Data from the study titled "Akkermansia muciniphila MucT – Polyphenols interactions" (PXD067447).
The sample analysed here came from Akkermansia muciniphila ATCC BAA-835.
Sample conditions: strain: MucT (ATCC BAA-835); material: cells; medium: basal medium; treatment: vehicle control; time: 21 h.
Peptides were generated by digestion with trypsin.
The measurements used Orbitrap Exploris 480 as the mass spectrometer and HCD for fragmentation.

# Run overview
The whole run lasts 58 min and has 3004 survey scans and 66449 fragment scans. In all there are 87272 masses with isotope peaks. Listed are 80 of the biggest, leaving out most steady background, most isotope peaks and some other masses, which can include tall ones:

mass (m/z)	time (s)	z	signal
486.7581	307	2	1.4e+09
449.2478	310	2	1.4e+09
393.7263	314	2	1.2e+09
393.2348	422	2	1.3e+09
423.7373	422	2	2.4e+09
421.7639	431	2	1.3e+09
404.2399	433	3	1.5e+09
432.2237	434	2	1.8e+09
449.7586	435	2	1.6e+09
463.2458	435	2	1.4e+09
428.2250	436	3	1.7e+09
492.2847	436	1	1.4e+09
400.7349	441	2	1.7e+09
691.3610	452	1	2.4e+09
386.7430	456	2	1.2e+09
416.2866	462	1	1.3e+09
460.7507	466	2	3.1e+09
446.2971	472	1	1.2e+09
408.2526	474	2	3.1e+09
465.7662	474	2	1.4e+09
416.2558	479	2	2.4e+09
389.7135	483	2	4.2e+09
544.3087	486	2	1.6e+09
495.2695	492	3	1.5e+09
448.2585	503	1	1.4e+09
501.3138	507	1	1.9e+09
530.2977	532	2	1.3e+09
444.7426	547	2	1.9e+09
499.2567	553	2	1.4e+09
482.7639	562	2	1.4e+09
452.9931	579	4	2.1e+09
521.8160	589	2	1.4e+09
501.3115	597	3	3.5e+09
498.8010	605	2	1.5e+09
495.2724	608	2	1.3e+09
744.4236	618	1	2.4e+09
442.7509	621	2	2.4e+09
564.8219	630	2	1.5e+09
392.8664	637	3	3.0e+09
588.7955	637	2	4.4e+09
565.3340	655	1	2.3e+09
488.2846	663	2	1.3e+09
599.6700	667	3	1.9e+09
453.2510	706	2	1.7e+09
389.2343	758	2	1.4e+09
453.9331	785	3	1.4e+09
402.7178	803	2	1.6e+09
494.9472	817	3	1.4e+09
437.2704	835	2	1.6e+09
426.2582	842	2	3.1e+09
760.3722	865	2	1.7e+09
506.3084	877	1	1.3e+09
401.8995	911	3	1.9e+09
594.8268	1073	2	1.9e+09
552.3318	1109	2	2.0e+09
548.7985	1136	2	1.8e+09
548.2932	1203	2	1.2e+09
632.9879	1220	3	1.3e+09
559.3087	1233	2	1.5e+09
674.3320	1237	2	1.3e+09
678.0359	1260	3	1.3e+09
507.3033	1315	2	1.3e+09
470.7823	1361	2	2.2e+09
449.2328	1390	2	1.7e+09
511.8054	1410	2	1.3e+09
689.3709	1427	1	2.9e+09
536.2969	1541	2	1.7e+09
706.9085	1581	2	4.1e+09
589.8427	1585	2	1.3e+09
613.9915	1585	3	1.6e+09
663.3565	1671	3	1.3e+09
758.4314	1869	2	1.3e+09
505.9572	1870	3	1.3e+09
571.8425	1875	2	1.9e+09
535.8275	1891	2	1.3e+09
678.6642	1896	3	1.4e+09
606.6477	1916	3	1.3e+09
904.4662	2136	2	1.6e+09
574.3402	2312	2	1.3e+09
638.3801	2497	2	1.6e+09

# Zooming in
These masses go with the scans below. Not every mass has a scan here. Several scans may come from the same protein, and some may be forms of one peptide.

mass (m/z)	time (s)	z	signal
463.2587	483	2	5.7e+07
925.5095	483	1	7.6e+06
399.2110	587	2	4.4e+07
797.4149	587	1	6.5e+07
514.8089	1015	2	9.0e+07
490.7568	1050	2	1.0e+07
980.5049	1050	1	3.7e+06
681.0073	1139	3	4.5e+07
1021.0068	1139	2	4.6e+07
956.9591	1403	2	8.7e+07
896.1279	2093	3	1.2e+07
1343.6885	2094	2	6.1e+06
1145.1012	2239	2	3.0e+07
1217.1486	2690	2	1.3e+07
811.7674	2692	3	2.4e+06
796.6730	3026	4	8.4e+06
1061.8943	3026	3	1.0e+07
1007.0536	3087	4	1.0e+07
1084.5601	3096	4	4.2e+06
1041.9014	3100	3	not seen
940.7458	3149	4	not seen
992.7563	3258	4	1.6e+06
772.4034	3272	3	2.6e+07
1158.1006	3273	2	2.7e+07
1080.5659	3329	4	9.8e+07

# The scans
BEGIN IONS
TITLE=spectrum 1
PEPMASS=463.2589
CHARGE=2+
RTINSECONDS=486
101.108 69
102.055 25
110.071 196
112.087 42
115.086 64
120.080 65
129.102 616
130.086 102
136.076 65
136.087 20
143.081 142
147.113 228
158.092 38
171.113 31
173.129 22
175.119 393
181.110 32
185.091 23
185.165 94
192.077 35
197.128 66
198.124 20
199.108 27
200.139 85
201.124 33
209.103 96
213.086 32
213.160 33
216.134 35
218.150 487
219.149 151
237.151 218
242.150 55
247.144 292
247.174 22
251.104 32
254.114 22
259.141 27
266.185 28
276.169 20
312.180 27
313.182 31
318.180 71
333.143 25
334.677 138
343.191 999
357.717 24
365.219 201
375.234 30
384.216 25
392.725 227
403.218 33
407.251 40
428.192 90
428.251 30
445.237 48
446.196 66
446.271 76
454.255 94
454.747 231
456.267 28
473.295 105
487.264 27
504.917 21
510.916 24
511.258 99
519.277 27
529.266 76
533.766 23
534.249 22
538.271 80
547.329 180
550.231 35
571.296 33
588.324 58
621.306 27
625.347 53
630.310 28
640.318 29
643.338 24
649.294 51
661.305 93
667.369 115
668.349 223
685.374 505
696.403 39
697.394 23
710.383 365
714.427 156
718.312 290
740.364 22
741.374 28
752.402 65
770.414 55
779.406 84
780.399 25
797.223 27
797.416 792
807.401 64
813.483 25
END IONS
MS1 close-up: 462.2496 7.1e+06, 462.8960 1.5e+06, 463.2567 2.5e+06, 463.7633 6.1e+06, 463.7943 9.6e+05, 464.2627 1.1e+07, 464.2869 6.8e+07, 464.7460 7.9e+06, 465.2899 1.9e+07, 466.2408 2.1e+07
Peak assignments: 175.119 is y1 +R | 276.169 is y2 +T | 375.234 is y3 +V | 446.271 is y4 +A | 710.383 is y6 +YT | 797.416 is y7 +S | 216.134 is b2 +KS | 158.092 is y1-NH3 | 259.141 is y2-NH3 | 779.406 is y7-H2O | 198.124 is b2-H2O | 199.108 is b2-NH3 | 534.249 is b5-NH3 | 101.108 is a1 | 454.255 is precursor-H2O++ | 454.747 is precursor-NH3++ | 112.087 is imm(R-NH3) | 136.076 is imm(Y)
Hits:
* KSYTAVTR: firm, 99%
Protein: Uncharacterized protein (Amuc_1599, B2ULN2)

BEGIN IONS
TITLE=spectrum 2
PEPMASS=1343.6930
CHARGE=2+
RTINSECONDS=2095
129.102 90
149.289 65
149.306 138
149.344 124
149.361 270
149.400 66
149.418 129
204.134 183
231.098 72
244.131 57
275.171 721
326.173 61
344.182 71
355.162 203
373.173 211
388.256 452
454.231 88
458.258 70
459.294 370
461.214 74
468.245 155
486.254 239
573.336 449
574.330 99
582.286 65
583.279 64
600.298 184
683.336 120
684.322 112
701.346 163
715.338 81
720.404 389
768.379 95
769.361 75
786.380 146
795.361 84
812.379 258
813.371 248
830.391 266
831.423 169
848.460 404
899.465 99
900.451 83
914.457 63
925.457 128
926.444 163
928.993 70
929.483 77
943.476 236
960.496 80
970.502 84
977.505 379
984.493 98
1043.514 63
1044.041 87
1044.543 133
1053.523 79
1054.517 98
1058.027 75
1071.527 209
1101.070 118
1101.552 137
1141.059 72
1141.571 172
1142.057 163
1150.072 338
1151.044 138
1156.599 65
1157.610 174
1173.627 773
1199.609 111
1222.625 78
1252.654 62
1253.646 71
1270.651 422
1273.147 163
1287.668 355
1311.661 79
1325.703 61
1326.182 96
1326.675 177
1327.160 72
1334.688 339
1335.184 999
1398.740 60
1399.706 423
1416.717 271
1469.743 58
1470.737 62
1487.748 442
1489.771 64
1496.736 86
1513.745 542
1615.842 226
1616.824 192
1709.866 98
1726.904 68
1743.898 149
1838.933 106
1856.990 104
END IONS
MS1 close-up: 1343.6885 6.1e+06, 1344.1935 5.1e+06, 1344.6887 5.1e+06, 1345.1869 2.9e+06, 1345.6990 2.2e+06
Peak assignments: 204.134 is y2 +GK | 275.171 is y3 +A | 388.256 is y4 +I | 459.294 is y5 +A | 573.336 is y6 +N | 720.404 is y7 +F | 848.460 is y8 +Q | 977.505 is y9 +E | 1173.627 is y11 +PV | 1287.668 is y12 +N | 1416.717 is y13 +E | 1487.748 is y14 +A | 1615.842 is y15 +K | 1743.898 is y16 +Q | 1856.990 is y17 +L | 928.993 is y17++ | 1044.041 is y19++ +TE | 1101.070 is y20++ +N | 1157.610 is y21++ +L | 244.131 is b3 +AAT | 373.173 is b4 +E | 486.254 is b5 +L | 600.298 is b6 +N | 701.346 is b7 +T | 830.391 is b8 +E | 943.476 is b9 +L | 1071.527 is b10 +Q | 1199.609 is b11 +K | 1270.651 is b12 +A | 1399.706 is b13 +E | 1513.745 is b14 +N | 1709.866 is b16 +PV | 1838.933 is b17 +E | 1150.072 is b21++ | 129.102 is y1-H2O | 831.423 is y8-NH3 | 1156.599 is y11-NH3 | 1469.743 is y14-H2O | 1470.737 is y14-NH3 | 1726.904 is y16-NH3 | 355.162 is b4-H2O | 468.245 is b5-H2O | 582.286 is b6-H2O | 583.279 is b6-NH3 | 683.336 is b7-H2O | 684.322 is b7-NH3 | 812.379 is b8-H2O | 813.371 is b8-NH3 | 925.457 is b9-H2O | 926.444 is b9-NH3 | 1053.523 is b10-H2O | 1054.517 is b10-NH3 | 1252.654 is b12-H2O | 1253.646 is b12-NH3 | 1496.736 is b14-NH3 | 1141.059 is b21-H2O++ | 458.258 is a5 | 1334.688 is precursor-H2O++ | 1335.184 is precursor-NH3++ | 231.098 is int. TE | 326.173 is int. PVE | 344.182 is int. TEL | 454.231 is int. PVEQ | 461.214 is int. QFNA | 715.338 is int. PVEQFN | 1044.543 is y19++ 13C
Hits:
* AATELNTELQKAENPVEQFNAIAGK: firm, 99%
Protein: Uncharacterized protein (Amuc_1599, B2ULN2)

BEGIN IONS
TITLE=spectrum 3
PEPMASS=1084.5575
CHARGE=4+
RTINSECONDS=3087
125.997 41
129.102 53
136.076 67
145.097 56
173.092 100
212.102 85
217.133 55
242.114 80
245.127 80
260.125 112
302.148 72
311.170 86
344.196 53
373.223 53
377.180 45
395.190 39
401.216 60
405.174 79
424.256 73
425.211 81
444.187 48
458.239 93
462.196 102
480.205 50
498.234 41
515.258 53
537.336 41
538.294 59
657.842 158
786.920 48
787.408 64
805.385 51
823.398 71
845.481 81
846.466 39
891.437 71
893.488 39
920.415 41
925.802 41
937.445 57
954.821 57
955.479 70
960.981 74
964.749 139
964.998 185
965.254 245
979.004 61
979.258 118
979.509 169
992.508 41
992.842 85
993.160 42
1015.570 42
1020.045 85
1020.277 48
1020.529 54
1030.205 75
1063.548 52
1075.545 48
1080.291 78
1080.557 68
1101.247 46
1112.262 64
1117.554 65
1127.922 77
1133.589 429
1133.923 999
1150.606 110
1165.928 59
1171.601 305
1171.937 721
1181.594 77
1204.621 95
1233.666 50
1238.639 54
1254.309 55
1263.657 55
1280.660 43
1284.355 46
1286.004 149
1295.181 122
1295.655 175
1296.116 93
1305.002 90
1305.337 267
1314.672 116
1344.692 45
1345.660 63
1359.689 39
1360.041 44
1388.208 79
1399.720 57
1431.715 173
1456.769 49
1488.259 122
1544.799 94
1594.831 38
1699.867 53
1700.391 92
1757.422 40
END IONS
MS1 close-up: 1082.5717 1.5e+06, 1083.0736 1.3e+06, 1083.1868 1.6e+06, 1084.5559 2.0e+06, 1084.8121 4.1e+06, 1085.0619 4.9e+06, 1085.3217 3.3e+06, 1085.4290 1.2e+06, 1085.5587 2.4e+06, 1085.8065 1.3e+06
Peak assignments: 992.508 is y8 | 960.981 is y16++ | 1117.554 is y19++ +NAK | 1181.594 is y20++ +Q | 1295.181 is y22++ +NL | 1344.692 is y23++ +V | 1388.208 is y24++ +S | 925.802 is y24+++ | 1431.715 is y25++ +S | 954.821 is y25+++ | 1488.259 is y26++ +L | 1544.799 is y27++ +L | 1030.205 is y27+++ | 1101.247 is y29+++ +NV | 1699.867 is y30++ +P | 1133.589 is y30+++ | 1171.601 is y31+++ +N | 1204.621 is y32+++ +V | 1286.004 is y34+++ +PF | 1305.002 is y35+++ +G | 173.092 is b2 +TA | 260.125 is b3 +S | 480.205 is b5 +YG | 823.398 is b8 +PFV | 937.445 is b9 +N | 245.127 is y2-NH3 | 1399.720 is y25-CH4SO++ | 242.114 is b3-H2O | 405.174 is b4-H2O | 462.196 is b5-H2O | 805.385 is b8-H2O | 920.415 is b9-NH3 | 1456.769 is b14-NH3 | 145.097 is a2 | 1080.291 is precursor-NH3++++ | 302.148 is int. GPF | 311.170 is int. VNP | 344.196 is int. PFV | 401.216 is int. GPFV | 424.256 is int. PNVL | 425.211 is int. VNPN | 458.239 is int. PFVN | 537.336 is int. PNVLL | 136.076 is imm(Y) | 1133.923 is y30+++ 13C | 1171.937 is y31+++ 13C | 1305.337 is y35+++ 13C
Hits:
* TASYGPFVNPNVLLSSVNLQNAKTQEELQSLLERAM[Oxidation]NSR: good, 90%
Protein: Uncharacterized protein (Amuc_1599, B2ULN2)

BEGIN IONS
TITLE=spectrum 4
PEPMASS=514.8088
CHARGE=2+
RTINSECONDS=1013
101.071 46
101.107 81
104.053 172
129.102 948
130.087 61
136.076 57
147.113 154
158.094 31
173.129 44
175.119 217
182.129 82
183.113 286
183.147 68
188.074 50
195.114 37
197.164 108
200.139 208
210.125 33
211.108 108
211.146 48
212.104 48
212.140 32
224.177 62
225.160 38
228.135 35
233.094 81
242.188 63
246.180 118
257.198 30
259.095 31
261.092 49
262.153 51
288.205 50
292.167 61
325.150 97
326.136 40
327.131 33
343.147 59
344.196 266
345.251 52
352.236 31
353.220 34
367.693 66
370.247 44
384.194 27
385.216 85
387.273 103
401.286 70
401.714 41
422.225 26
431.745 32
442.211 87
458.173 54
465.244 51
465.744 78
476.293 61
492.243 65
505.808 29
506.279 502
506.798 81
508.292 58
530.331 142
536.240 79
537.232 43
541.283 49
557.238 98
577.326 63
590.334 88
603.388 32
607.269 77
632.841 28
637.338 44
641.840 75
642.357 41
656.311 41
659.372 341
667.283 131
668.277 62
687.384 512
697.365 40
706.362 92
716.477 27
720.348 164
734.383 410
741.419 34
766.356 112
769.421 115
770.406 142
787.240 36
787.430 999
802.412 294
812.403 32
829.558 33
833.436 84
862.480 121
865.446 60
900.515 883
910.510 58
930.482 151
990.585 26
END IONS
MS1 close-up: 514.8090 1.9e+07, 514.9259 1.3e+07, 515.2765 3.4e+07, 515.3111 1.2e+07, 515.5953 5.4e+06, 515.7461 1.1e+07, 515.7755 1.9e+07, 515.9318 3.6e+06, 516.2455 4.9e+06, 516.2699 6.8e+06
Peak assignments: 175.119 is y1 +R | 288.205 is y2 +L | 401.286 is y3 +L | 530.331 is y4 +E | 659.372 is y5 +E | 787.430 is y6 +Q | 900.515 is y7 +L | 242.188 is b2 +KL | 370.247 is b3 +Q | 741.419 is b6 +EEL | 158.094 is y1-NH3 | 642.357 is y5-NH3 | 769.421 is y6-H2O | 770.406 is y6-NH3 | 385.216 is y6-H2O++ | 224.177 is b2-H2O | 225.160 is b2-NH3 | 352.236 is b3-H2O | 353.220 is b3-NH3 | 101.107 is a1 | 505.808 is precursor-H2O++ | 101.071 is imm(Q)
Hits:
* KLQEELLR: tentative, 50%
* KIQEELLR: tentative, 50%
The sequence fits with Ile and with Leu.
Protein: Uncharacterized protein (Amuc_1599, B2ULN2)

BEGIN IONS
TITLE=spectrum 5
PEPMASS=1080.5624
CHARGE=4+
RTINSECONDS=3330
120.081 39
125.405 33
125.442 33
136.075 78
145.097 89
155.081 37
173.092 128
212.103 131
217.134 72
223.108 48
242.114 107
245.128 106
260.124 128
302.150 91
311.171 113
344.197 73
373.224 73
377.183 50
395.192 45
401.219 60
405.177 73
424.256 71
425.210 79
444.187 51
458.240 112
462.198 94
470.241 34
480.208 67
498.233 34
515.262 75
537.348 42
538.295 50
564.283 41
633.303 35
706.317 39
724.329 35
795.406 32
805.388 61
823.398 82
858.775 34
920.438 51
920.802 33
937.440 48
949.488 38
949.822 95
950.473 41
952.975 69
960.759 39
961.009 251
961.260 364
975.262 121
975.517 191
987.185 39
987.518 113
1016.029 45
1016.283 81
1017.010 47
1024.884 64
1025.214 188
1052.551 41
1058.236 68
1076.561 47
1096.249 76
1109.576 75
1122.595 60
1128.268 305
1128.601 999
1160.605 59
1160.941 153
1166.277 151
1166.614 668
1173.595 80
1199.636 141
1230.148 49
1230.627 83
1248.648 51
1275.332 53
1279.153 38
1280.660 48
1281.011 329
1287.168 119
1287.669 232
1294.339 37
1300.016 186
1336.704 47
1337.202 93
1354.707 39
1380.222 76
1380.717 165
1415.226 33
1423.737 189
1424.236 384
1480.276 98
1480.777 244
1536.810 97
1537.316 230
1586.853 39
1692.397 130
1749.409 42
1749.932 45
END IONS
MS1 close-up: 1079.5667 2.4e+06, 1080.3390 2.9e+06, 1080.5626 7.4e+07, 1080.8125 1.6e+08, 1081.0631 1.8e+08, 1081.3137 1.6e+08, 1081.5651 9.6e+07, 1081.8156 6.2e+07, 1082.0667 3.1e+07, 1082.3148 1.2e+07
Against scan 3, the neutral mass is about 15.98 Da lighter. Recurring here: scan 3's b2, b3, b5, b8 and b9. Shifted by that mass, divided by the ion's charge: that scan's y16++ to 952.975, y19++ to 1109.576, y20++ to 1173.595, y22++ to 1287.168, y23++ to 1336.704.
Peak assignments: 952.975 is y16++ | 1017.010 is y17++ +K | 1052.551 is y18++ +A | 1109.576 is y19++ +N | 1173.595 is y20++ +Q | 1230.148 is y21++ +L | 1287.168 is y22++ +N | 1336.704 is y23++ +V | 1380.222 is y24++ +S | 1423.737 is y25++ +S | 949.488 is y25+++ | 1480.276 is y26++ +L | 987.185 is y26+++ | 1536.810 is y27++ +L | 1024.884 is y27+++ | 1128.268 is y30+++ +PNV | 1166.277 is y31+++ +N | 1280.660 is y34+++ +PFV | 173.092 is b2 +TA | 260.124 is b3 +S | 480.208 is b5 +YG | 724.329 is b7 +PF | 823.398 is b8 +V | 937.440 is b9 +N | 245.128 is y2-NH3 | 1287.669 is y11-NH3 | 1415.226 is y25-NH3++ | 155.081 is b2-H2O | 242.114 is b3-H2O | 405.177 is b4-H2O | 462.198 is b5-H2O | 706.317 is b7-H2O | 805.388 is b8-H2O | 1199.636 is b23-NH3++ | 145.097 is a2 | 795.406 is a8 | 302.150 is int. GPF | 311.171 is int. VNP | 344.197 is int. PFV | 401.219 is int. GPFV | 424.256 is int. PNVL | 458.240 is int. PFVN | 120.081 is imm(F) | 136.075 is imm(Y) | 949.822 is y25+++ 13C | 987.518 is y26+++ 13C | 1025.214 is y27+++ 13C | 1128.601 is y30+++ 13C | 1337.202 is y23++ 13C | 1380.717 is y24++ 13C | 1424.236 is y25++ 13C | 1480.777 is y26++ 13C | 1537.316 is y27++ 13C
Hits:
* TASYGPFVNPNVLLSSVNLQNAKTQEELQSLLERAMNSR: good, 90%
Protein: Uncharacterized protein (Amuc_1599, B2ULN2)

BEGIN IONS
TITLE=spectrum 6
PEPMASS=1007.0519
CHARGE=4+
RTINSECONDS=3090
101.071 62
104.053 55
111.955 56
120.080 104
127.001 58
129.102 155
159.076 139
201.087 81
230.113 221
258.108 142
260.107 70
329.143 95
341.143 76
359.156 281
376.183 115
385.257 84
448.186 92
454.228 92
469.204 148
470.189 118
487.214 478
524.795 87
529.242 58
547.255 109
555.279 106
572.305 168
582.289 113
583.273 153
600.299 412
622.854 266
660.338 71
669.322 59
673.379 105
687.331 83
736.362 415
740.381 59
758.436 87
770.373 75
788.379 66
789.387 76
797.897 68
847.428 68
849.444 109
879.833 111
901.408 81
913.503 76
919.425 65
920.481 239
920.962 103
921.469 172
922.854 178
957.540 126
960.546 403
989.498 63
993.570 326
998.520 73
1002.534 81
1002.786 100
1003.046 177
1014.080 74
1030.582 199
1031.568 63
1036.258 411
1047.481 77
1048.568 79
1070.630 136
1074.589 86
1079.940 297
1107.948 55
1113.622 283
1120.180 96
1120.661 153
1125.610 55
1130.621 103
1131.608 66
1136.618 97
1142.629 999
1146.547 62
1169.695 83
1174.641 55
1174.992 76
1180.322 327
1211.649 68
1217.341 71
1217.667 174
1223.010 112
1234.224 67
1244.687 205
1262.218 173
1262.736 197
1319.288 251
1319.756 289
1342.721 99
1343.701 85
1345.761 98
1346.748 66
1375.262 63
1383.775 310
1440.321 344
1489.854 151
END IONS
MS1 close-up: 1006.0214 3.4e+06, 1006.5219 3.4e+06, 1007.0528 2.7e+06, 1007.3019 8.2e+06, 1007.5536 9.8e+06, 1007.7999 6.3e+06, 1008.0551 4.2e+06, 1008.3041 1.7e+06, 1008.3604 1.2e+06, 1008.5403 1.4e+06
Peak assignments: 736.362 is y6 | 849.444 is y7 +L | 920.481 is y8 +A | 1048.568 is y9 +K | 524.795 is y9++ | 1244.687 is y11 +PV | 622.854 is y11++ | 1345.761 is y12 +T | 673.379 is y12++ | 758.436 is y14++ +GI | 957.540 is y17++ +RLE | 1014.080 is y18++ +I | 1070.630 is y19++ +L | 1169.695 is y21++ +VV | 879.833 is y24+++ +NGQ | 1383.775 is y25++ +E | 922.854 is y25+++ | 1440.321 is y26++ +L | 960.546 is y26+++ | 1489.854 is y27++ +V | 993.570 is y27+++ | 1036.258 is y28+++ +Q | 1079.940 is y29+++ +M | 1113.622 is y30+++ +T | 1142.629 is y31+++ +S | 1180.322 is y32+++ +I | 1223.010 is y33+++ +Q | 159.076 is b2 +TG | 230.113 is b3 +A | 359.156 is b4 +E | 487.214 is b5 +Q | 600.299 is b6 +I | 687.331 is b7 +S | 788.379 is b8 +T | 919.425 is b9 +M | 1047.481 is b10 +Q | 1146.547 is b11 +V | 1130.621 is y10-NH3 | 1375.262 is y25-NH3++ | 341.143 is b4-H2O | 469.204 is b5-H2O | 470.189 is b5-NH3 | 582.289 is b6-H2O | 583.273 is b6-NH3 | 669.322 is b7-H2O | 770.373 is b8-H2O | 901.408 is b9-H2O | 1125.610 is b21-H2O++ | 572.305 is a6 | 1002.534 is precursor-H2O++++ | 1002.786 is precursor-NH3++++ | 201.087 is int. AE | 258.108 is int. EQ | 260.107 is int. MQ | 329.143 is int. AEQ | 448.186 is int. STMQ | 101.071 is imm(Q) | 104.053 is imm(M) | 1003.046 is precursor-NH3++++ 13C
Hits:
* TGAEQISTMQVLENGQVVLIRLEGITPVKALPYETAR: firm, 99%
Protein: Uncharacterized protein (Amuc_1599, B2ULN2)

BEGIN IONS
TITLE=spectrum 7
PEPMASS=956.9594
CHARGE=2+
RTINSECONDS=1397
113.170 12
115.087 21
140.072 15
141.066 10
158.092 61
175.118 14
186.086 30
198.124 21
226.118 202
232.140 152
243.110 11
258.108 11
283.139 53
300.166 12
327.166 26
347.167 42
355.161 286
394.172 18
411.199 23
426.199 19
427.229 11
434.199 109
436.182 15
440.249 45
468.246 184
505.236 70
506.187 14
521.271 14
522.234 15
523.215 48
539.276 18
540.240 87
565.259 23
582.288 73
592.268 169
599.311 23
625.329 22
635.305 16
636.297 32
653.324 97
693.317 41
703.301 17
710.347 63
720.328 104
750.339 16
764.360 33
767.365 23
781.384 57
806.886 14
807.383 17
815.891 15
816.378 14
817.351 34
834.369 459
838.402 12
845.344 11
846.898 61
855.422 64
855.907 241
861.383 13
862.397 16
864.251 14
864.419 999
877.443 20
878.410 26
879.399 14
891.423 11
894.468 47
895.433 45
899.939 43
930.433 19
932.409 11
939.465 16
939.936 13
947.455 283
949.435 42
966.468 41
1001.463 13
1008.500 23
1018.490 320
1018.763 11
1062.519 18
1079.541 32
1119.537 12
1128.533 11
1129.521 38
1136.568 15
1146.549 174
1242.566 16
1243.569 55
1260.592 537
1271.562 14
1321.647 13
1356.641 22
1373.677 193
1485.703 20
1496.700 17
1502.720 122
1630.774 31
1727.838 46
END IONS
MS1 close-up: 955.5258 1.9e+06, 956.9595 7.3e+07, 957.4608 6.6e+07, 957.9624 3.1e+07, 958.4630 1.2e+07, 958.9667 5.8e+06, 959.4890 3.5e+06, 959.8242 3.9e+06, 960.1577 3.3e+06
Peak assignments: 175.118 is y1 +R | 232.140 is y2 +G | 347.167 is y3 +D | 434.199 is y4 +S | 505.236 is y5 +A | 592.268 is y6 +S | 720.328 is y7 +Q | 834.369 is y8 +N | 947.455 is y9 +I | 1018.490 is y10 +A | 1146.549 is y11 +Q | 1260.592 is y12 +N | 1373.677 is y13 +I | 1502.720 is y14 +E | 1630.774 is y15 +Q | 815.891 is y15++ | 1727.838 is y16 +P | 864.419 is y16++ | 899.939 is y17++ +A | 186.086 is b2 +NA | 283.139 is b3 +P | 411.199 is b4 +Q | 540.240 is b5 +E | 653.324 is b6 +I | 767.365 is b7 +N | 895.433 is b8 +Q | 966.468 is b9 +A | 1079.541 is b10 +I | 1321.647 is b12 +NQ | 703.301 is y7-NH3 | 930.433 is y9-NH3 | 1001.463 is y10-NH3 | 1128.533 is y11-H2O | 1129.521 is y11-NH3 | 1243.569 is y12-NH3 | 1356.641 is y13-NH3 | 1485.703 is y14-NH3 | 806.886 is y15-H2O++ | 807.383 is y15-NH3++ | 855.907 is y16-NH3++ | 891.423 is y17-NH3++ | 394.172 is b4-NH3 | 522.234 is b5-H2O | 523.215 is b5-NH3 | 636.297 is b6-NH3 | 750.339 is b7-NH3 | 949.435 is b9-NH3 | 1062.519 is b10-NH3 | 158.092 is a2 | 625.329 is a6 | 198.124 is int. PQ-CO | 226.118 is int. PQ | 243.110 is int. NQ | 258.108 is int. QE | 355.161 is int. PQE | 426.199 is int. APQE | 427.229 is int. INQA | 468.246 is int. PQEI | 582.288 is int. PQEIN | 710.347 is int. PQEINQ
Hits:
* NAPQEINQAINQSASDGR: firm, 99%
Protein: Uncharacterized protein (Amuc_1599, B2ULN2)

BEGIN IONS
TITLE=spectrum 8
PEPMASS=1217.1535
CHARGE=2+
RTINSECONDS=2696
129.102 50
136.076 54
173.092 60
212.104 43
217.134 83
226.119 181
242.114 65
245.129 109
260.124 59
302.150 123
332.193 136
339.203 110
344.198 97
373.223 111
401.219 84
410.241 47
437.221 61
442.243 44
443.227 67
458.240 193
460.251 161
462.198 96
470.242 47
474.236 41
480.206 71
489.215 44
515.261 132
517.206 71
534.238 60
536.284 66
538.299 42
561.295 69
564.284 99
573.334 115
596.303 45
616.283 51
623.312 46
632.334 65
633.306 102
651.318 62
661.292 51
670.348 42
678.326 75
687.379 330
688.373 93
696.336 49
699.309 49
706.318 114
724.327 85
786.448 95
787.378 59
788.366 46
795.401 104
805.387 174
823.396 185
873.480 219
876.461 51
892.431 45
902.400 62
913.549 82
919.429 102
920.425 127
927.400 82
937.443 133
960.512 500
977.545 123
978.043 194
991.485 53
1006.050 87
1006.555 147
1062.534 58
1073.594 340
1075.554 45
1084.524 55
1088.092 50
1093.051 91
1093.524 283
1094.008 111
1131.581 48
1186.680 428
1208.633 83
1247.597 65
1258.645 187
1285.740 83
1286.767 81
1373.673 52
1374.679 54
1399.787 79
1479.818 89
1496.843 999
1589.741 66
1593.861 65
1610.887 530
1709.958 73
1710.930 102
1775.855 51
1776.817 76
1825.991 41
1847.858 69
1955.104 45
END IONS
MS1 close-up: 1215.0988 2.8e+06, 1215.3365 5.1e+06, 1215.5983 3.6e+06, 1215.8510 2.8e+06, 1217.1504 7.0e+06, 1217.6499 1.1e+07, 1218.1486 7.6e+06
Against scan 5, this peptide measures about 1885.93 Da lighter. Shared peaks include scan 5's b2, b3, b5, b7, b8 and b9.
Peak assignments: 332.193 is y3 +NAK | 460.251 is y4 +Q | 573.334 is y5 +L | 687.379 is y6 +N | 786.448 is y7 +V | 873.480 is y8 +S | 960.512 is y9 +S | 1073.594 is y10 +L | 1186.680 is y11 +L | 1285.740 is y12 +V | 1399.787 is y13 +N | 1496.843 is y14 +P | 1610.887 is y15 +N | 1709.958 is y16 +V | 977.545 is y18++ +PF | 1006.050 is y19++ +G | 173.092 is b2 +TA | 260.124 is b3 +S | 480.206 is b5 +YG | 724.327 is b7 +PF | 823.396 is b8 +V | 937.443 is b9 +N | 1247.597 is b12 +PNV | 129.102 is y1-H2O | 442.243 is y4-H2O | 443.227 is y4-NH3 | 670.348 is y6-NH3 | 1479.818 is y14-NH3 | 1593.861 is y15-NH3 | 242.114 is b3-H2O | 462.198 is b5-H2O | 706.318 is b7-H2O | 805.387 is b8-H2O | 919.429 is b9-H2O | 920.425 is b9-NH3 | 696.336 is a7 | 795.401 is a8 | 1208.633 is precursor-NH3++ | 212.104 is int. NP | 217.134 is int. PF-CO | 245.129 is int. PF | 302.150 is int. GPF | 344.198 is int. PFV | 401.219 is int. GPFV | 458.240 is int. PFVN | 136.076 is imm(Y) | 978.043 is y18++ 13C | 1006.555 is y19++ 13C
Hits:
* TASYGPFVNPNVLLSSVNLQNAK: good, 90%
Protein: Uncharacterized protein (Amuc_1599, B2ULN2)

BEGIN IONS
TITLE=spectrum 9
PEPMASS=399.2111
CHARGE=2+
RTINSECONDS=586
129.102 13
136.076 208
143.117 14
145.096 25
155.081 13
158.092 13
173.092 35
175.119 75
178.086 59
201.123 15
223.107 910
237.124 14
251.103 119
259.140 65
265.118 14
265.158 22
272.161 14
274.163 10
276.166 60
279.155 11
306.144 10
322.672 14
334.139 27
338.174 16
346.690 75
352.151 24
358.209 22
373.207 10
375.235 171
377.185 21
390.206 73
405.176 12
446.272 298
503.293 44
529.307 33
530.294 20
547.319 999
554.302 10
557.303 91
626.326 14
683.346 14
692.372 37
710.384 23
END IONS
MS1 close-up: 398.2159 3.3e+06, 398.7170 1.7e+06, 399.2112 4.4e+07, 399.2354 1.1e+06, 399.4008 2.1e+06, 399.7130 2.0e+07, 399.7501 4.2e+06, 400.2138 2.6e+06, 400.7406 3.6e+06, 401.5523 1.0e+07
Relative to scan 1, this peptide measures about 128.10 Da lighter. The peaks in common include scan 1's y1, y2, y3, y4 and y6.
Peak assignments: 175.119 is y1 +R | 276.166 is y2 +T | 375.235 is y3 +V | 446.272 is y4 +A | 547.319 is y5 +T | 274.163 is y5++ | 710.384 is y6 +Y | 251.103 is b2 +SY | 352.151 is b3 +T | 158.092 is y1-NH3 | 259.140 is y2-NH3 | 358.209 is y3-NH3 | 529.307 is y5-H2O | 530.294 is y5-NH3 | 265.158 is y5-H2O++ | 692.372 is y6-H2O | 346.690 is y6-H2O++ | 334.139 is b3-H2O | 405.176 is b4-H2O | 223.107 is a2 | 390.206 is precursor-H2O++ | 145.096 is int. TA-CO | 155.081 is int. TA-H2O | 173.092 is int. TA | 201.123 is int. VT | 237.124 is int. YT-CO | 265.118 is int. YT | 272.161 is int. TAV | 373.207 is int. TAVT | 136.076 is imm(Y)
Hits:
* SYTAVTR: firm, 99%
Protein: Uncharacterized protein (Amuc_1599, B2ULN2)

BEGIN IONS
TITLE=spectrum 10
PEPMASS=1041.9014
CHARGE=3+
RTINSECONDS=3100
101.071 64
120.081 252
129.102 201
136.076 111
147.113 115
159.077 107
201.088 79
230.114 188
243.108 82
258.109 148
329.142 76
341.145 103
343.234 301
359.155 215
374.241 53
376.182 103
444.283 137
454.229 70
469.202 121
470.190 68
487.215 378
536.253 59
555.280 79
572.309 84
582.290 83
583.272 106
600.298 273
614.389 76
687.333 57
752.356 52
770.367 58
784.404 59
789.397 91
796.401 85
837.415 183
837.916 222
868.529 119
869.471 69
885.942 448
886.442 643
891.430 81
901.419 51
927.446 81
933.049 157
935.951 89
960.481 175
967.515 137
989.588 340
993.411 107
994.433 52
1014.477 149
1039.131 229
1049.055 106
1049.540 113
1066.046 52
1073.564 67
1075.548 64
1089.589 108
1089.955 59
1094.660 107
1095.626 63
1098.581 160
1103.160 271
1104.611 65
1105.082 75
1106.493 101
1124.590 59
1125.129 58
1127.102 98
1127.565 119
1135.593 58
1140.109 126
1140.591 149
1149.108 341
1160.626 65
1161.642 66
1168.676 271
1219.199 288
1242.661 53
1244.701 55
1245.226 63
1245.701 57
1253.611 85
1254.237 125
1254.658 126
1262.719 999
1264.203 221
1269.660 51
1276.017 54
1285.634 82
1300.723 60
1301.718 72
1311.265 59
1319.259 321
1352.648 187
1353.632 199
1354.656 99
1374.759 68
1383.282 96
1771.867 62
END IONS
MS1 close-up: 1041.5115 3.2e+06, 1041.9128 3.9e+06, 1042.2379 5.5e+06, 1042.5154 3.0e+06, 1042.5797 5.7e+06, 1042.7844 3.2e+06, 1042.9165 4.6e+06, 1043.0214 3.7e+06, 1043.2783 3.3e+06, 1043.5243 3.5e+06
Relative to scan 6, the neutral mass is about 901.50 Da lighter. Recurring here: that scan's b2, b3, b4, b5, b6 and b7. Shifted by that mass, divided by the ion's charge: that scan's y25++ to 933.049 (y17++ here), y26++ to 989.588 (y18++ here).
Peak assignments: 147.113 is y1 +K | 343.234 is y3 +PV | 444.283 is y4 +T | 614.389 is y6 +GI | 868.529 is y16++ | 933.049 is y17++ +E | 989.588 is y18++ +L | 1039.131 is y19++ +V | 1103.160 is y20++ +Q | 1168.676 is y21++ +M | 1219.199 is y22++ +T | 1262.719 is y23++ +S | 1319.259 is y24++ +I | 1383.282 is y25++ +Q | 159.077 is b2 +TG | 230.114 is b3 +A | 359.155 is b4 +E | 487.215 is b5 +Q | 600.298 is b6 +I | 687.333 is b7 +S | 129.102 is y1-H2O | 1374.759 is y25-NH3++ | 341.145 is b4-H2O | 469.202 is b5-H2O | 470.190 is b5-NH3 | 582.290 is b6-H2O | 583.272 is b6-NH3 | 770.367 is b8-H2O | 901.419 is b9-H2O | 572.309 is a6 | 201.088 is int. AE | 258.109 is int. EQ | 101.071 is imm(Q)
Hits:
* TGAEQISTMQVLENGQVVLIRLEGITPVK: good, 90%
Protein: Uncharacterized protein (Amuc_1599, B2ULN2)

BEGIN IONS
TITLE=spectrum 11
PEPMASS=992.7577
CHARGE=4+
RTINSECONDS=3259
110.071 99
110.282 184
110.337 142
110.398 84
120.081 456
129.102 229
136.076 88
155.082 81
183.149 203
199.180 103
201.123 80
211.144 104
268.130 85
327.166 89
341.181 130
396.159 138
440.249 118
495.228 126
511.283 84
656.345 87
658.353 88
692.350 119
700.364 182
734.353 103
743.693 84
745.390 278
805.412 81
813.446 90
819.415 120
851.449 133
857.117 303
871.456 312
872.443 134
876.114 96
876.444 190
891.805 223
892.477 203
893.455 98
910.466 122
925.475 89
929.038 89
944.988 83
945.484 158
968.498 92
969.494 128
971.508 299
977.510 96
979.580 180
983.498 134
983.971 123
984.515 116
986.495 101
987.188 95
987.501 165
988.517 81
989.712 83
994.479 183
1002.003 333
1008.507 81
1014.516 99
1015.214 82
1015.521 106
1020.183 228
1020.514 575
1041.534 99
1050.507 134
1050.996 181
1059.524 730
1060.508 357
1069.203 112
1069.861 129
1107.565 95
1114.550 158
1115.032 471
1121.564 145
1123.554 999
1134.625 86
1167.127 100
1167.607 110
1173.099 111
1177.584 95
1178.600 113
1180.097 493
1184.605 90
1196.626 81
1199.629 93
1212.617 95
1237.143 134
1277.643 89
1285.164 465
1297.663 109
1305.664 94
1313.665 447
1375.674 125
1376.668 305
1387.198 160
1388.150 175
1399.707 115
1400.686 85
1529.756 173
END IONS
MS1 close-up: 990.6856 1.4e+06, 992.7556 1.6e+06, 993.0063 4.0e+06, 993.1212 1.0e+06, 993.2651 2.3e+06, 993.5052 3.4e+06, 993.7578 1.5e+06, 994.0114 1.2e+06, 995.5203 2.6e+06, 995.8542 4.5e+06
Peak assignments: 871.456 is y14++ | 944.988 is y15++ +F | 1002.003 is y16++ +N | 1059.524 is y17++ +D | 1123.554 is y18++ +Q | 1180.097 is y19++ +L | 1285.164 is y21++ +PL | 857.117 is y21+++ | 1313.665 is y22++ +G | 876.114 is y22+++ | 1387.198 is y23++ +F | 1529.756 is y26++ +PST | 1020.183 is y26+++ | 1069.203 is y27+++ +F | 910.466 is b9 | 1399.707 is b14 | 129.102 is y1-H2O | 819.415 is y13-NH3++ | 1050.507 is y17-H2O++ | 1050.996 is y17-NH3++ | 1114.550 is y18-H2O++ | 1115.032 is y18-NH3++ | 341.181 is b4-H2O | 440.249 is b5-H2O | 511.283 is b6-H2O | 658.353 is b7-H2O | 745.390 is b8-H2O | 1177.584 is b12-H2O | 155.082 is int. GP | 183.149 is int. PL-CO | 201.123 is int. LS | 211.144 is int. PL | 110.071 is imm(H) | 120.081 is imm(F) | 876.444 is y22+++ 13C | 945.484 is y15++ 13C | 1020.514 is y26+++ 13C
Hits:
* TGLSVAFSFPSTFGPLLQDNFSSEENLRELC[Propionamide]HLLK: speculative, 30%
Protein: Uncharacterized protein (Amuc_1599, B2ULN2), if the peptide is right

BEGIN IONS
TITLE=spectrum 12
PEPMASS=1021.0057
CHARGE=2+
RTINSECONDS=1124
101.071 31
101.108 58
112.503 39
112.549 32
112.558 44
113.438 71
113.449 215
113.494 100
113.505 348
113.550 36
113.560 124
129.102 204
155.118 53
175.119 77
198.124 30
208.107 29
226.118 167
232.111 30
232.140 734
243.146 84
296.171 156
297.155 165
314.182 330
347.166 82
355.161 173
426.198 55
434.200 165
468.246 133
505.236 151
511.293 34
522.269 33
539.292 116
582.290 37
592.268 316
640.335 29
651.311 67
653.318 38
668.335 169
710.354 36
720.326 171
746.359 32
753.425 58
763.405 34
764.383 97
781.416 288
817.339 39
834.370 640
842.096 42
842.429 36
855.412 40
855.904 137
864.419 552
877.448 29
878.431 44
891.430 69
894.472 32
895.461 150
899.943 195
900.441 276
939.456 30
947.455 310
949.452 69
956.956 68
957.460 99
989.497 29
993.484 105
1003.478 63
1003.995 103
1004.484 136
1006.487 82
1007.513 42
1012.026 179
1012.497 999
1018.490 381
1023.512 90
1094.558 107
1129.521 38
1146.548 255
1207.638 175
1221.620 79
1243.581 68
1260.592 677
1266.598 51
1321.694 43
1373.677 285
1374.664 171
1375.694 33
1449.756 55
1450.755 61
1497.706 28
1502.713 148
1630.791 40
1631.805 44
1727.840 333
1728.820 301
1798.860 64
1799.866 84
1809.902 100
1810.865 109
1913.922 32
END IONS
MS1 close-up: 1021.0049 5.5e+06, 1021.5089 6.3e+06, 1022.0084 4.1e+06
Against scan 7, the neutral mass is about 128.09 Da heavier. The peaks in common include that scan's y11, y12, y13, y14, y15, y16, y16++ and y17++. Shifted by that mass: scan 7's b2 to 314.182 (b3 here), b4 to 539.292 (b5 here), b5 to 668.335 (b6 here), b6 to 781.416 (b7 here), b7 to 895.461 (b8 here).
Peak assignments: 175.119 is y1 +R | 232.140 is y2 +G | 347.166 is y3 +D | 434.200 is y4 +S | 505.236 is y5 +A | 592.268 is y6 +S | 720.326 is y7 +Q | 834.370 is y8 +N | 947.455 is y9 +I | 1018.490 is y10 +A | 1146.548 is y11 +Q | 1260.592 is y12 +N | 1373.677 is y13 +I | 1502.713 is y14 +E | 1630.791 is y15 +Q | 1727.840 is y16 +P | 864.419 is y16++ | 1798.860 is y17 +A | 899.943 is y17++ | 956.956 is y18++ +N | 243.146 is b2 +KN | 314.182 is b3 +A | 539.292 is b5 +PQ | 668.335 is b6 +E | 781.416 is b7 +I | 895.461 is b8 +N | 1023.512 is b9 +Q | 1094.558 is b10 +A | 1207.638 is b11 +I | 1321.694 is b12 +N | 1449.756 is b13 +Q | 817.339 is y8-NH3 | 1129.521 is y11-NH3 | 1243.581 is y12-NH3 | 855.412 is y16-H2O++ | 855.904 is y16-NH3++ | 891.430 is y17-NH3++ | 226.118 is b2-NH3 | 296.171 is b3-H2O | 297.155 is b3-NH3 | 522.269 is b5-NH3 | 651.311 is b6-NH3 | 763.405 is b7-H2O | 764.383 is b7-NH3 | 877.448 is b8-H2O | 878.431 is b8-NH3 | 1006.487 is b9-NH3 | 101.108 is a1 | 753.425 is a7 | 1012.497 is precursor-NH3++ | 355.161 is int. PQE | 426.198 is int. APQE | 468.246 is int. PQEI | 582.290 is int. PQEIN | 101.071 is imm(Q) | 900.441 is y17++ 13C | 957.460 is y18++ 13C | 1450.755 is b13 13C | 1631.805 is y15 13C | 1799.866 is y17 13C
Hits:
* KNAPQEINQAINQSASDGR: firm, 99%
Protein: Uncharacterized protein (Amuc_1599, B2ULN2)

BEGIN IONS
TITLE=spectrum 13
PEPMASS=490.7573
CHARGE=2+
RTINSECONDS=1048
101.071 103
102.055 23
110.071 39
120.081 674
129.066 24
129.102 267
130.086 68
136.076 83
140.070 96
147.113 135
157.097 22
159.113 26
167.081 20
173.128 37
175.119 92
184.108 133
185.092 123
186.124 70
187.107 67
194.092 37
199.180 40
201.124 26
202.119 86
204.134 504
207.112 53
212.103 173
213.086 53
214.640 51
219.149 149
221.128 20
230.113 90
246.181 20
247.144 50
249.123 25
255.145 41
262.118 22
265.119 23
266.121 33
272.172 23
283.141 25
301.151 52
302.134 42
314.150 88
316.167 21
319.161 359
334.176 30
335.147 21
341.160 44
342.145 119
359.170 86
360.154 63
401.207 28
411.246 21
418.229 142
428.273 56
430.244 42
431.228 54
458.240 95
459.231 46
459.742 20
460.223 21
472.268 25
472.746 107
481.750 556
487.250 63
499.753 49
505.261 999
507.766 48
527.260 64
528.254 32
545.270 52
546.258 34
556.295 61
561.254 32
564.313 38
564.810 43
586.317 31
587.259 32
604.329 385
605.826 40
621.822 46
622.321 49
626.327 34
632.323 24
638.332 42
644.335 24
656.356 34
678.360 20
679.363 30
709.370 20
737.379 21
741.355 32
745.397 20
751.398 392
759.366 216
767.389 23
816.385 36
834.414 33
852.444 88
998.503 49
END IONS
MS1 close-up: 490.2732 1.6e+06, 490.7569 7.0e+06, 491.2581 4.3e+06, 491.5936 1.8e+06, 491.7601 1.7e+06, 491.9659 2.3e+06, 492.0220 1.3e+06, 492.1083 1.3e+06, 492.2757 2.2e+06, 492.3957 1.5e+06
Peak assignments: 147.113 is y1 +K | 204.134 is y2 +G | 319.161 is y3 +D | 418.229 is y4 +V | 505.261 is y5 +S | 604.329 is y6 +V | 751.398 is y7 +F | 852.444 is y8 +T | 230.113 is b2 +QT | 129.102 is y1-H2O | 130.086 is y1-NH3 | 186.124 is y2-H2O | 187.107 is y2-NH3 | 301.151 is y3-H2O | 302.134 is y3-NH3 | 487.250 is y5-H2O | 586.317 is y6-H2O | 212.103 is b2-H2O | 213.086 is b2-NH3 | 359.170 is b3-H2O | 360.154 is b3-NH3 | 458.240 is b4-H2O | 545.270 is b5-H2O | 546.258 is b5-NH3 | 644.335 is b6-H2O | 759.366 is b7-H2O | 816.385 is b8-H2O | 101.071 is a1 | 202.119 is a2 | 481.750 is precursor-H2O++ | 219.149 is int. FV-CO | 221.128 is int. TF-CO | 247.144 is int. FV | 249.123 is int. TF | 316.167 is int. FVS-H2O | 334.176 is int. FVS | 120.081 is imm(F)
Hits:
* QTFVSVDGK: firm, 99%
Protein: Uncharacterized protein (Amuc_1599, B2ULN2)

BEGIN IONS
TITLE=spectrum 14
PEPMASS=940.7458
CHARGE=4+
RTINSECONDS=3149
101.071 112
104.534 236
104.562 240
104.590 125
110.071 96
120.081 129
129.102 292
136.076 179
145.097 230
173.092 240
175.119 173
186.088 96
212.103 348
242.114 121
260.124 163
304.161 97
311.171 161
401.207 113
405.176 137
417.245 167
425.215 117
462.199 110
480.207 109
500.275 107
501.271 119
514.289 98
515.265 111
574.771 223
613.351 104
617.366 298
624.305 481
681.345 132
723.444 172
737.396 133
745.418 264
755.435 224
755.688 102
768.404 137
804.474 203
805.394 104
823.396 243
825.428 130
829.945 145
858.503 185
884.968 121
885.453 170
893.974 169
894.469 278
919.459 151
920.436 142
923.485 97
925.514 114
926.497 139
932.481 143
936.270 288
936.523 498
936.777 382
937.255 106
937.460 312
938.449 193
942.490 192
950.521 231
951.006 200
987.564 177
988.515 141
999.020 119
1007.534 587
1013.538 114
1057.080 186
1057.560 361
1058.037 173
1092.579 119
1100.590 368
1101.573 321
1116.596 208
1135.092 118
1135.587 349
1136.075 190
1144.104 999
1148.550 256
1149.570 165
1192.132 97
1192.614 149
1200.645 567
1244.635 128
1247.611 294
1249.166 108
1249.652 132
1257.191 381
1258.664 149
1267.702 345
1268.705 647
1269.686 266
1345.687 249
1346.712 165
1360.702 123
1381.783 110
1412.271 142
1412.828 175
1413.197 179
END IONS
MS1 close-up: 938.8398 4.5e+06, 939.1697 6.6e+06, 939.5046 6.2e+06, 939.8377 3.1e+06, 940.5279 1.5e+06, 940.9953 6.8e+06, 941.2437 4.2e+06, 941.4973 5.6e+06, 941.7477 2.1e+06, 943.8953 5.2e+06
Against scan 5, the neutral mass is about 559.27 Da lighter. The peaks in common include that scan's b2, b3, b5, b8 and b9. Shifted by that mass, divided by the ion's charge: that scan's y19++ to 829.945 (y14++ here), y20++ to 893.974 (y15++ here), y21++ to 950.521 (y16++ here), y22++ to 1007.534 (y17++ here), y23++ to 1057.080 (y18++ here).
Peak assignments: 175.119 is y1 +R | 304.161 is y2 +E | 417.245 is y3 +L | 617.366 is y5 +SL | 745.418 is y6 +Q | 858.503 is y7 +L | 987.564 is y8 +E | 1116.596 is y9 +E | 1244.635 is y10 +Q | 1345.687 is y11 +T | 737.396 is y12++ +K | 829.945 is y14++ +NA | 893.974 is y15++ +Q | 950.521 is y16++ +L | 1007.534 is y17++ +N | 1057.080 is y18++ +V | 1100.590 is y19++ +S | 1144.104 is y20++ +S | 1200.645 is y21++ +L | 1257.191 is y22++ +L | 1412.271 is y25++ +PNV | 173.092 is b2 +TA | 260.124 is b3 +S | 480.207 is b5 +YG | 823.396 is b8 +PFV | 937.460 is b9 +N | 1148.550 is b11 +PN | 1247.611 is b12 +V | 1360.702 is b13 +L | 1258.664 is b24++ | 884.968 is y15-H2O++ | 885.453 is y15-NH3++ | 999.020 is y17-NH3++ | 1135.092 is y20-H2O++ | 1135.587 is y20-NH3++ | 1192.132 is y21-NH3++ | 242.114 is b3-H2O | 405.176 is b4-H2O | 462.199 is b5-H2O | 805.394 is b8-H2O | 1249.652 is b24-H2O++ | 145.097 is a2 | 186.088 is int. NA | 212.103 is int. NP | 311.171 is int. VNP | 425.215 is int. VNPN | 101.071 is imm(Q) | 120.081 is imm(F) | 136.076 is imm(Y) | 894.469 is y15++ 13C
Hits:
* TASYGPFVNPNVLLSSVNLQNAKTQEELQSLLER: firm, 99%
Protein: Uncharacterized protein (Amuc_1599, B2ULN2)

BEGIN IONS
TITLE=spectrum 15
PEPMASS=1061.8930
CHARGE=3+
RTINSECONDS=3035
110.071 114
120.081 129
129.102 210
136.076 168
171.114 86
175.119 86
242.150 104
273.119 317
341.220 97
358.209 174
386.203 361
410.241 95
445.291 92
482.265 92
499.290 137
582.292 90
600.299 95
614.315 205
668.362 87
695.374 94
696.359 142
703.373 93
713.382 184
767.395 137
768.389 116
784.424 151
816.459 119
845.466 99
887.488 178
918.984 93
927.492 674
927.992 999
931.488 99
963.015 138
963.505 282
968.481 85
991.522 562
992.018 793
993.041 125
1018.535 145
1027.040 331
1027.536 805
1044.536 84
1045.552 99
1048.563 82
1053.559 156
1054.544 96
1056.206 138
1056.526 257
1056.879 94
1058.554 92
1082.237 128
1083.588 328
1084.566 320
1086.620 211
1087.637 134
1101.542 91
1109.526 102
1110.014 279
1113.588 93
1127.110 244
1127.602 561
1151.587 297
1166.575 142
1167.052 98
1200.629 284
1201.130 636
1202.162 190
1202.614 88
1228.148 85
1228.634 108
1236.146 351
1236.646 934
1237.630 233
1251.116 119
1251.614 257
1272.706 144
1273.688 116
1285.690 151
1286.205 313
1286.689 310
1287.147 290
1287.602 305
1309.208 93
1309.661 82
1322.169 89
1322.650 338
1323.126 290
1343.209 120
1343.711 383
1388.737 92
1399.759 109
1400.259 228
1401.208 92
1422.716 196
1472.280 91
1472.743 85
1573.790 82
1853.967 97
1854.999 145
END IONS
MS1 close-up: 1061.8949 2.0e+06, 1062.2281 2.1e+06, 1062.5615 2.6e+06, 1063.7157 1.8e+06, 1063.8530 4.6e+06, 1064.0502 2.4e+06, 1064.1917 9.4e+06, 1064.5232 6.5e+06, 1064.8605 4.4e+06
Peak assignments: 445.291 is y4 | 703.373 is y6 +EE | 816.459 is y7 +I | 887.488 is y8 +A | 1086.620 is y10 +AK | 1272.706 is y12 +AD | 1853.967 is y18 | 927.492 is y18++ | 963.015 is y19++ +A | 991.522 is y20++ +G | 1027.040 is y21++ +A | 1083.588 is y22++ +L | 1127.110 is y23++ +S | 1200.629 is y24++ +F | 1236.146 is y25++ +A | 1285.690 is y26++ +V | 1343.209 is y27++ +D | 1399.759 is y28++ +L | 273.119 is b3 +SAN | 386.203 is b4 +L | 499.290 is b5 +L | 614.315 is b6 +D | 713.382 is b7 +V | 784.424 is b8 +A | 931.488 is b9 +F | 1018.535 is b10 +S | 129.102 is y1-H2O | 918.984 is y18-NH3++ | 482.265 is b5-NH3 | 695.374 is b7-H2O | 696.359 is b7-NH3 | 767.395 is b8-NH3 | 1113.588 is b11-H2O | 358.209 is a4 | 1056.206 is precursor-NH3+++ | 242.150 is int. LAG | 341.220 is int. NLL | 582.292 is int. PALNAD | 120.081 is imm(F) | 927.992 is y18++ 13C | 992.018 is y20++ 13C | 1127.602 is y23++ 13C | 1201.130 is y24++ 13C | 1236.646 is y25++ 13C | 1400.259 is y28++ 13C
Hits:
* SANLLDVAFSLAGAPALNADADAKAIEEARAK: firm, 99%
Protein: Uncharacterized protein (Amuc_1599, B2ULN2)

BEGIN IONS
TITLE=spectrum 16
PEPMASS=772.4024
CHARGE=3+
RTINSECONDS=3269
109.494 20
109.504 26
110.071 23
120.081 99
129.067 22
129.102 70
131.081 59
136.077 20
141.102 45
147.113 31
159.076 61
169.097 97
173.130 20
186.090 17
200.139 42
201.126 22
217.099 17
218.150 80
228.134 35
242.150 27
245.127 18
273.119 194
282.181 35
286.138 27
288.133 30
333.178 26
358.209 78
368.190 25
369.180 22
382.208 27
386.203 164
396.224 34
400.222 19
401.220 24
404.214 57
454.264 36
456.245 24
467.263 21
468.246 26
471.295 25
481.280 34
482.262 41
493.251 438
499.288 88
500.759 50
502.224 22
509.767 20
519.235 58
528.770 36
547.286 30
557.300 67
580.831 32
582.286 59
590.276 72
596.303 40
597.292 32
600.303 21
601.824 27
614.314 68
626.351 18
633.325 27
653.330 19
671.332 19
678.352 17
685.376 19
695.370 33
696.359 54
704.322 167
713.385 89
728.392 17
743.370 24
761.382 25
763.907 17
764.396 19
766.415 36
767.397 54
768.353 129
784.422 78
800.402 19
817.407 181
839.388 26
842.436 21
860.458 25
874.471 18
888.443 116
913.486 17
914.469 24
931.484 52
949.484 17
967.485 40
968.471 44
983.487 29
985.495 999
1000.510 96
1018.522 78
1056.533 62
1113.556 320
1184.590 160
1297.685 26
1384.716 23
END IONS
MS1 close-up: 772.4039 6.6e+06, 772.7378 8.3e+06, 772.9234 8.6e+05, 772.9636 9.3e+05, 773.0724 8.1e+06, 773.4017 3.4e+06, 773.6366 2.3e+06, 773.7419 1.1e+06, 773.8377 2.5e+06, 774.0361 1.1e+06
Against scan 15, this peptide measures about 868.47 Da lighter. Recurring here: scan 15's b3, b4, b5, b6, b7, b8, b9 and b10. Moved by the same mass, divided by the ion's charge: that scan's y10 to 218.150 (y2 here), y18 to 985.495 (y10 here), y18++ to 493.251 (y10++ here), y19++ to 528.770 (y11++ here).
Peak assignments: 147.113 is y1 +K | 218.150 is y2 +A | 333.178 is y3 +D | 404.214 is y4 +A | 590.276 is y6 +AD | 704.322 is y7 +N | 817.407 is y8 +L | 888.443 is y9 +A | 985.495 is y10 +P | 493.251 is y10++ | 1056.533 is y11 +A | 528.770 is y11++ | 1113.556 is y12 +G | 1184.590 is y13 +A | 1297.685 is y14 +L | 1384.716 is y15 +S | 159.076 is b2 +SA | 273.119 is b3 +N | 386.203 is b4 +L | 499.288 is b5 +L | 614.314 is b6 +D | 713.385 is b7 +V | 784.422 is b8 +A | 931.484 is b9 +F | 1018.522 is b10 +S | 129.102 is y1-H2O | 200.139 is y2-H2O | 201.126 is y2-NH3 | 967.485 is y10-H2O | 968.471 is y10-NH3 | 842.436 is y18-H2O++ | 368.190 is b4-H2O | 369.180 is b4-NH3 | 481.280 is b5-H2O | 482.262 is b5-NH3 | 596.303 is b6-H2O | 597.292 is b6-NH3 | 695.370 is b7-H2O | 696.359 is b7-NH3 | 766.415 is b8-H2O | 767.397 is b8-NH3 | 913.486 is b9-H2O | 914.469 is b9-NH3 | 1000.510 is b10-H2O | 131.081 is a2 | 245.127 is a3 | 358.209 is a4 | 471.295 is a5 | 129.067 is int. AG | 141.102 is int. AP-CO | 169.097 is int. AP | 228.134 is int. NL | 242.150 is int. LAG | 282.181 is int. PAL | 286.138 is int. DVA | 396.224 is int. PALN | 456.245 is int. NLLD | 467.263 is int. PALNA | 582.286 is int. PALNAD | 120.081 is imm(F)
Hits:
* SANLLDVAFSLAGAPALNADADAK: firm, 99%
Protein: Uncharacterized protein (Amuc_1599, B2ULN2)

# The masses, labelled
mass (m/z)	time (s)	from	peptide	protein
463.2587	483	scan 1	KSYTAVTR	Uncharacterized protein (B2ULN2)
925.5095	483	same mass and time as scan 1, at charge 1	KSYTAVTR	Uncharacterized protein (B2ULN2)
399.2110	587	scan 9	SYTAVTR	Uncharacterized protein (B2ULN2)
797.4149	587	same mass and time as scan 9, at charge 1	SYTAVTR	Uncharacterized protein (B2ULN2)
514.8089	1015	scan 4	KLQEELLR (I or L uncertain)	Uncharacterized protein (B2ULN2)
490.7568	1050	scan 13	QTFVSVDGK	Uncharacterized protein (B2ULN2)
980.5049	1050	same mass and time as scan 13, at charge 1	QTFVSVDGK	Uncharacterized protein (B2ULN2)
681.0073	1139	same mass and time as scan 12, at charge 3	KNAPQEINQAINQSASDGR	Uncharacterized protein (B2ULN2)
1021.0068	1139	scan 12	KNAPQEINQAINQSASDGR	Uncharacterized protein (B2ULN2)
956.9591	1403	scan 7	NAPQEINQAINQSASDGR	Uncharacterized protein (B2ULN2)
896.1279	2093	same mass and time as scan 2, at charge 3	AATELNTELQKAENPVEQFNAIAGK	Uncharacterized protein (B2ULN2)
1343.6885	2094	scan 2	AATELNTELQKAENPVEQFNAIAGK	Uncharacterized protein (B2ULN2)
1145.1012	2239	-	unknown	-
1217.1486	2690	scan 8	TASYGPFVNPNVLLSSVNLQNAK	Uncharacterized protein (B2ULN2)
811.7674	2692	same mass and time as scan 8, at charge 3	TASYGPFVNPNVLLSSVNLQNAK	Uncharacterized protein (B2ULN2)
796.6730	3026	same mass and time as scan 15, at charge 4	SANLLDVAFSLAGAPALNADADAKAIEEARAK	Uncharacterized protein (B2ULN2)
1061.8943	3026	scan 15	SANLLDVAFSLAGAPALNADADAKAIEEARAK	Uncharacterized protein (B2ULN2)
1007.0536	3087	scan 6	TGAEQISTMQVLENGQVVLIRLEGITPVKALPYETAR	Uncharacterized protein (B2ULN2)
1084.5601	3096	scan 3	TASYGPFVNPNVLLSSVNLQNAKTQEELQSLLERAM[Oxidation]NSR	Uncharacterized protein (B2ULN2)
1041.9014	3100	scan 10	TGAEQISTMQVLENGQVVLIRLEGITPVK	Uncharacterized protein (B2ULN2)
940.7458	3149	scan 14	TASYGPFVNPNVLLSSVNLQNAKTQEELQSLLER	Uncharacterized protein (B2ULN2)
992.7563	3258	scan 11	TGLSVAFSFPSTFGPLLQDNFSSEENLRELC[Propionamide]HLLK (only a guess)	Uncharacterized protein (B2ULN2), if the peptide is right
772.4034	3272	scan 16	SANLLDVAFSLAGAPALNADADAK	Uncharacterized protein (B2ULN2)
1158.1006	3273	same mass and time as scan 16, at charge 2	SANLLDVAFSLAGAPALNADADAK	Uncharacterized protein (B2ULN2)
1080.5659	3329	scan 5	TASYGPFVNPNVLLSSVNLQNAKTQEELQSLLERAMNSR	Uncharacterized protein (B2ULN2)

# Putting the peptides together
- Scans 1, 2, 3, 4, 5, 6, 7, 8, 9, 10, 12, 13, 14, 15 and 16: 14 peptides of Uncharacterized protein (Amuc_1599, B2ULN2). These scans cover residues 41-49, 162-169, 315-410, 429-453 and 458-496 of its 591 residues. Scan 11 may belong here too.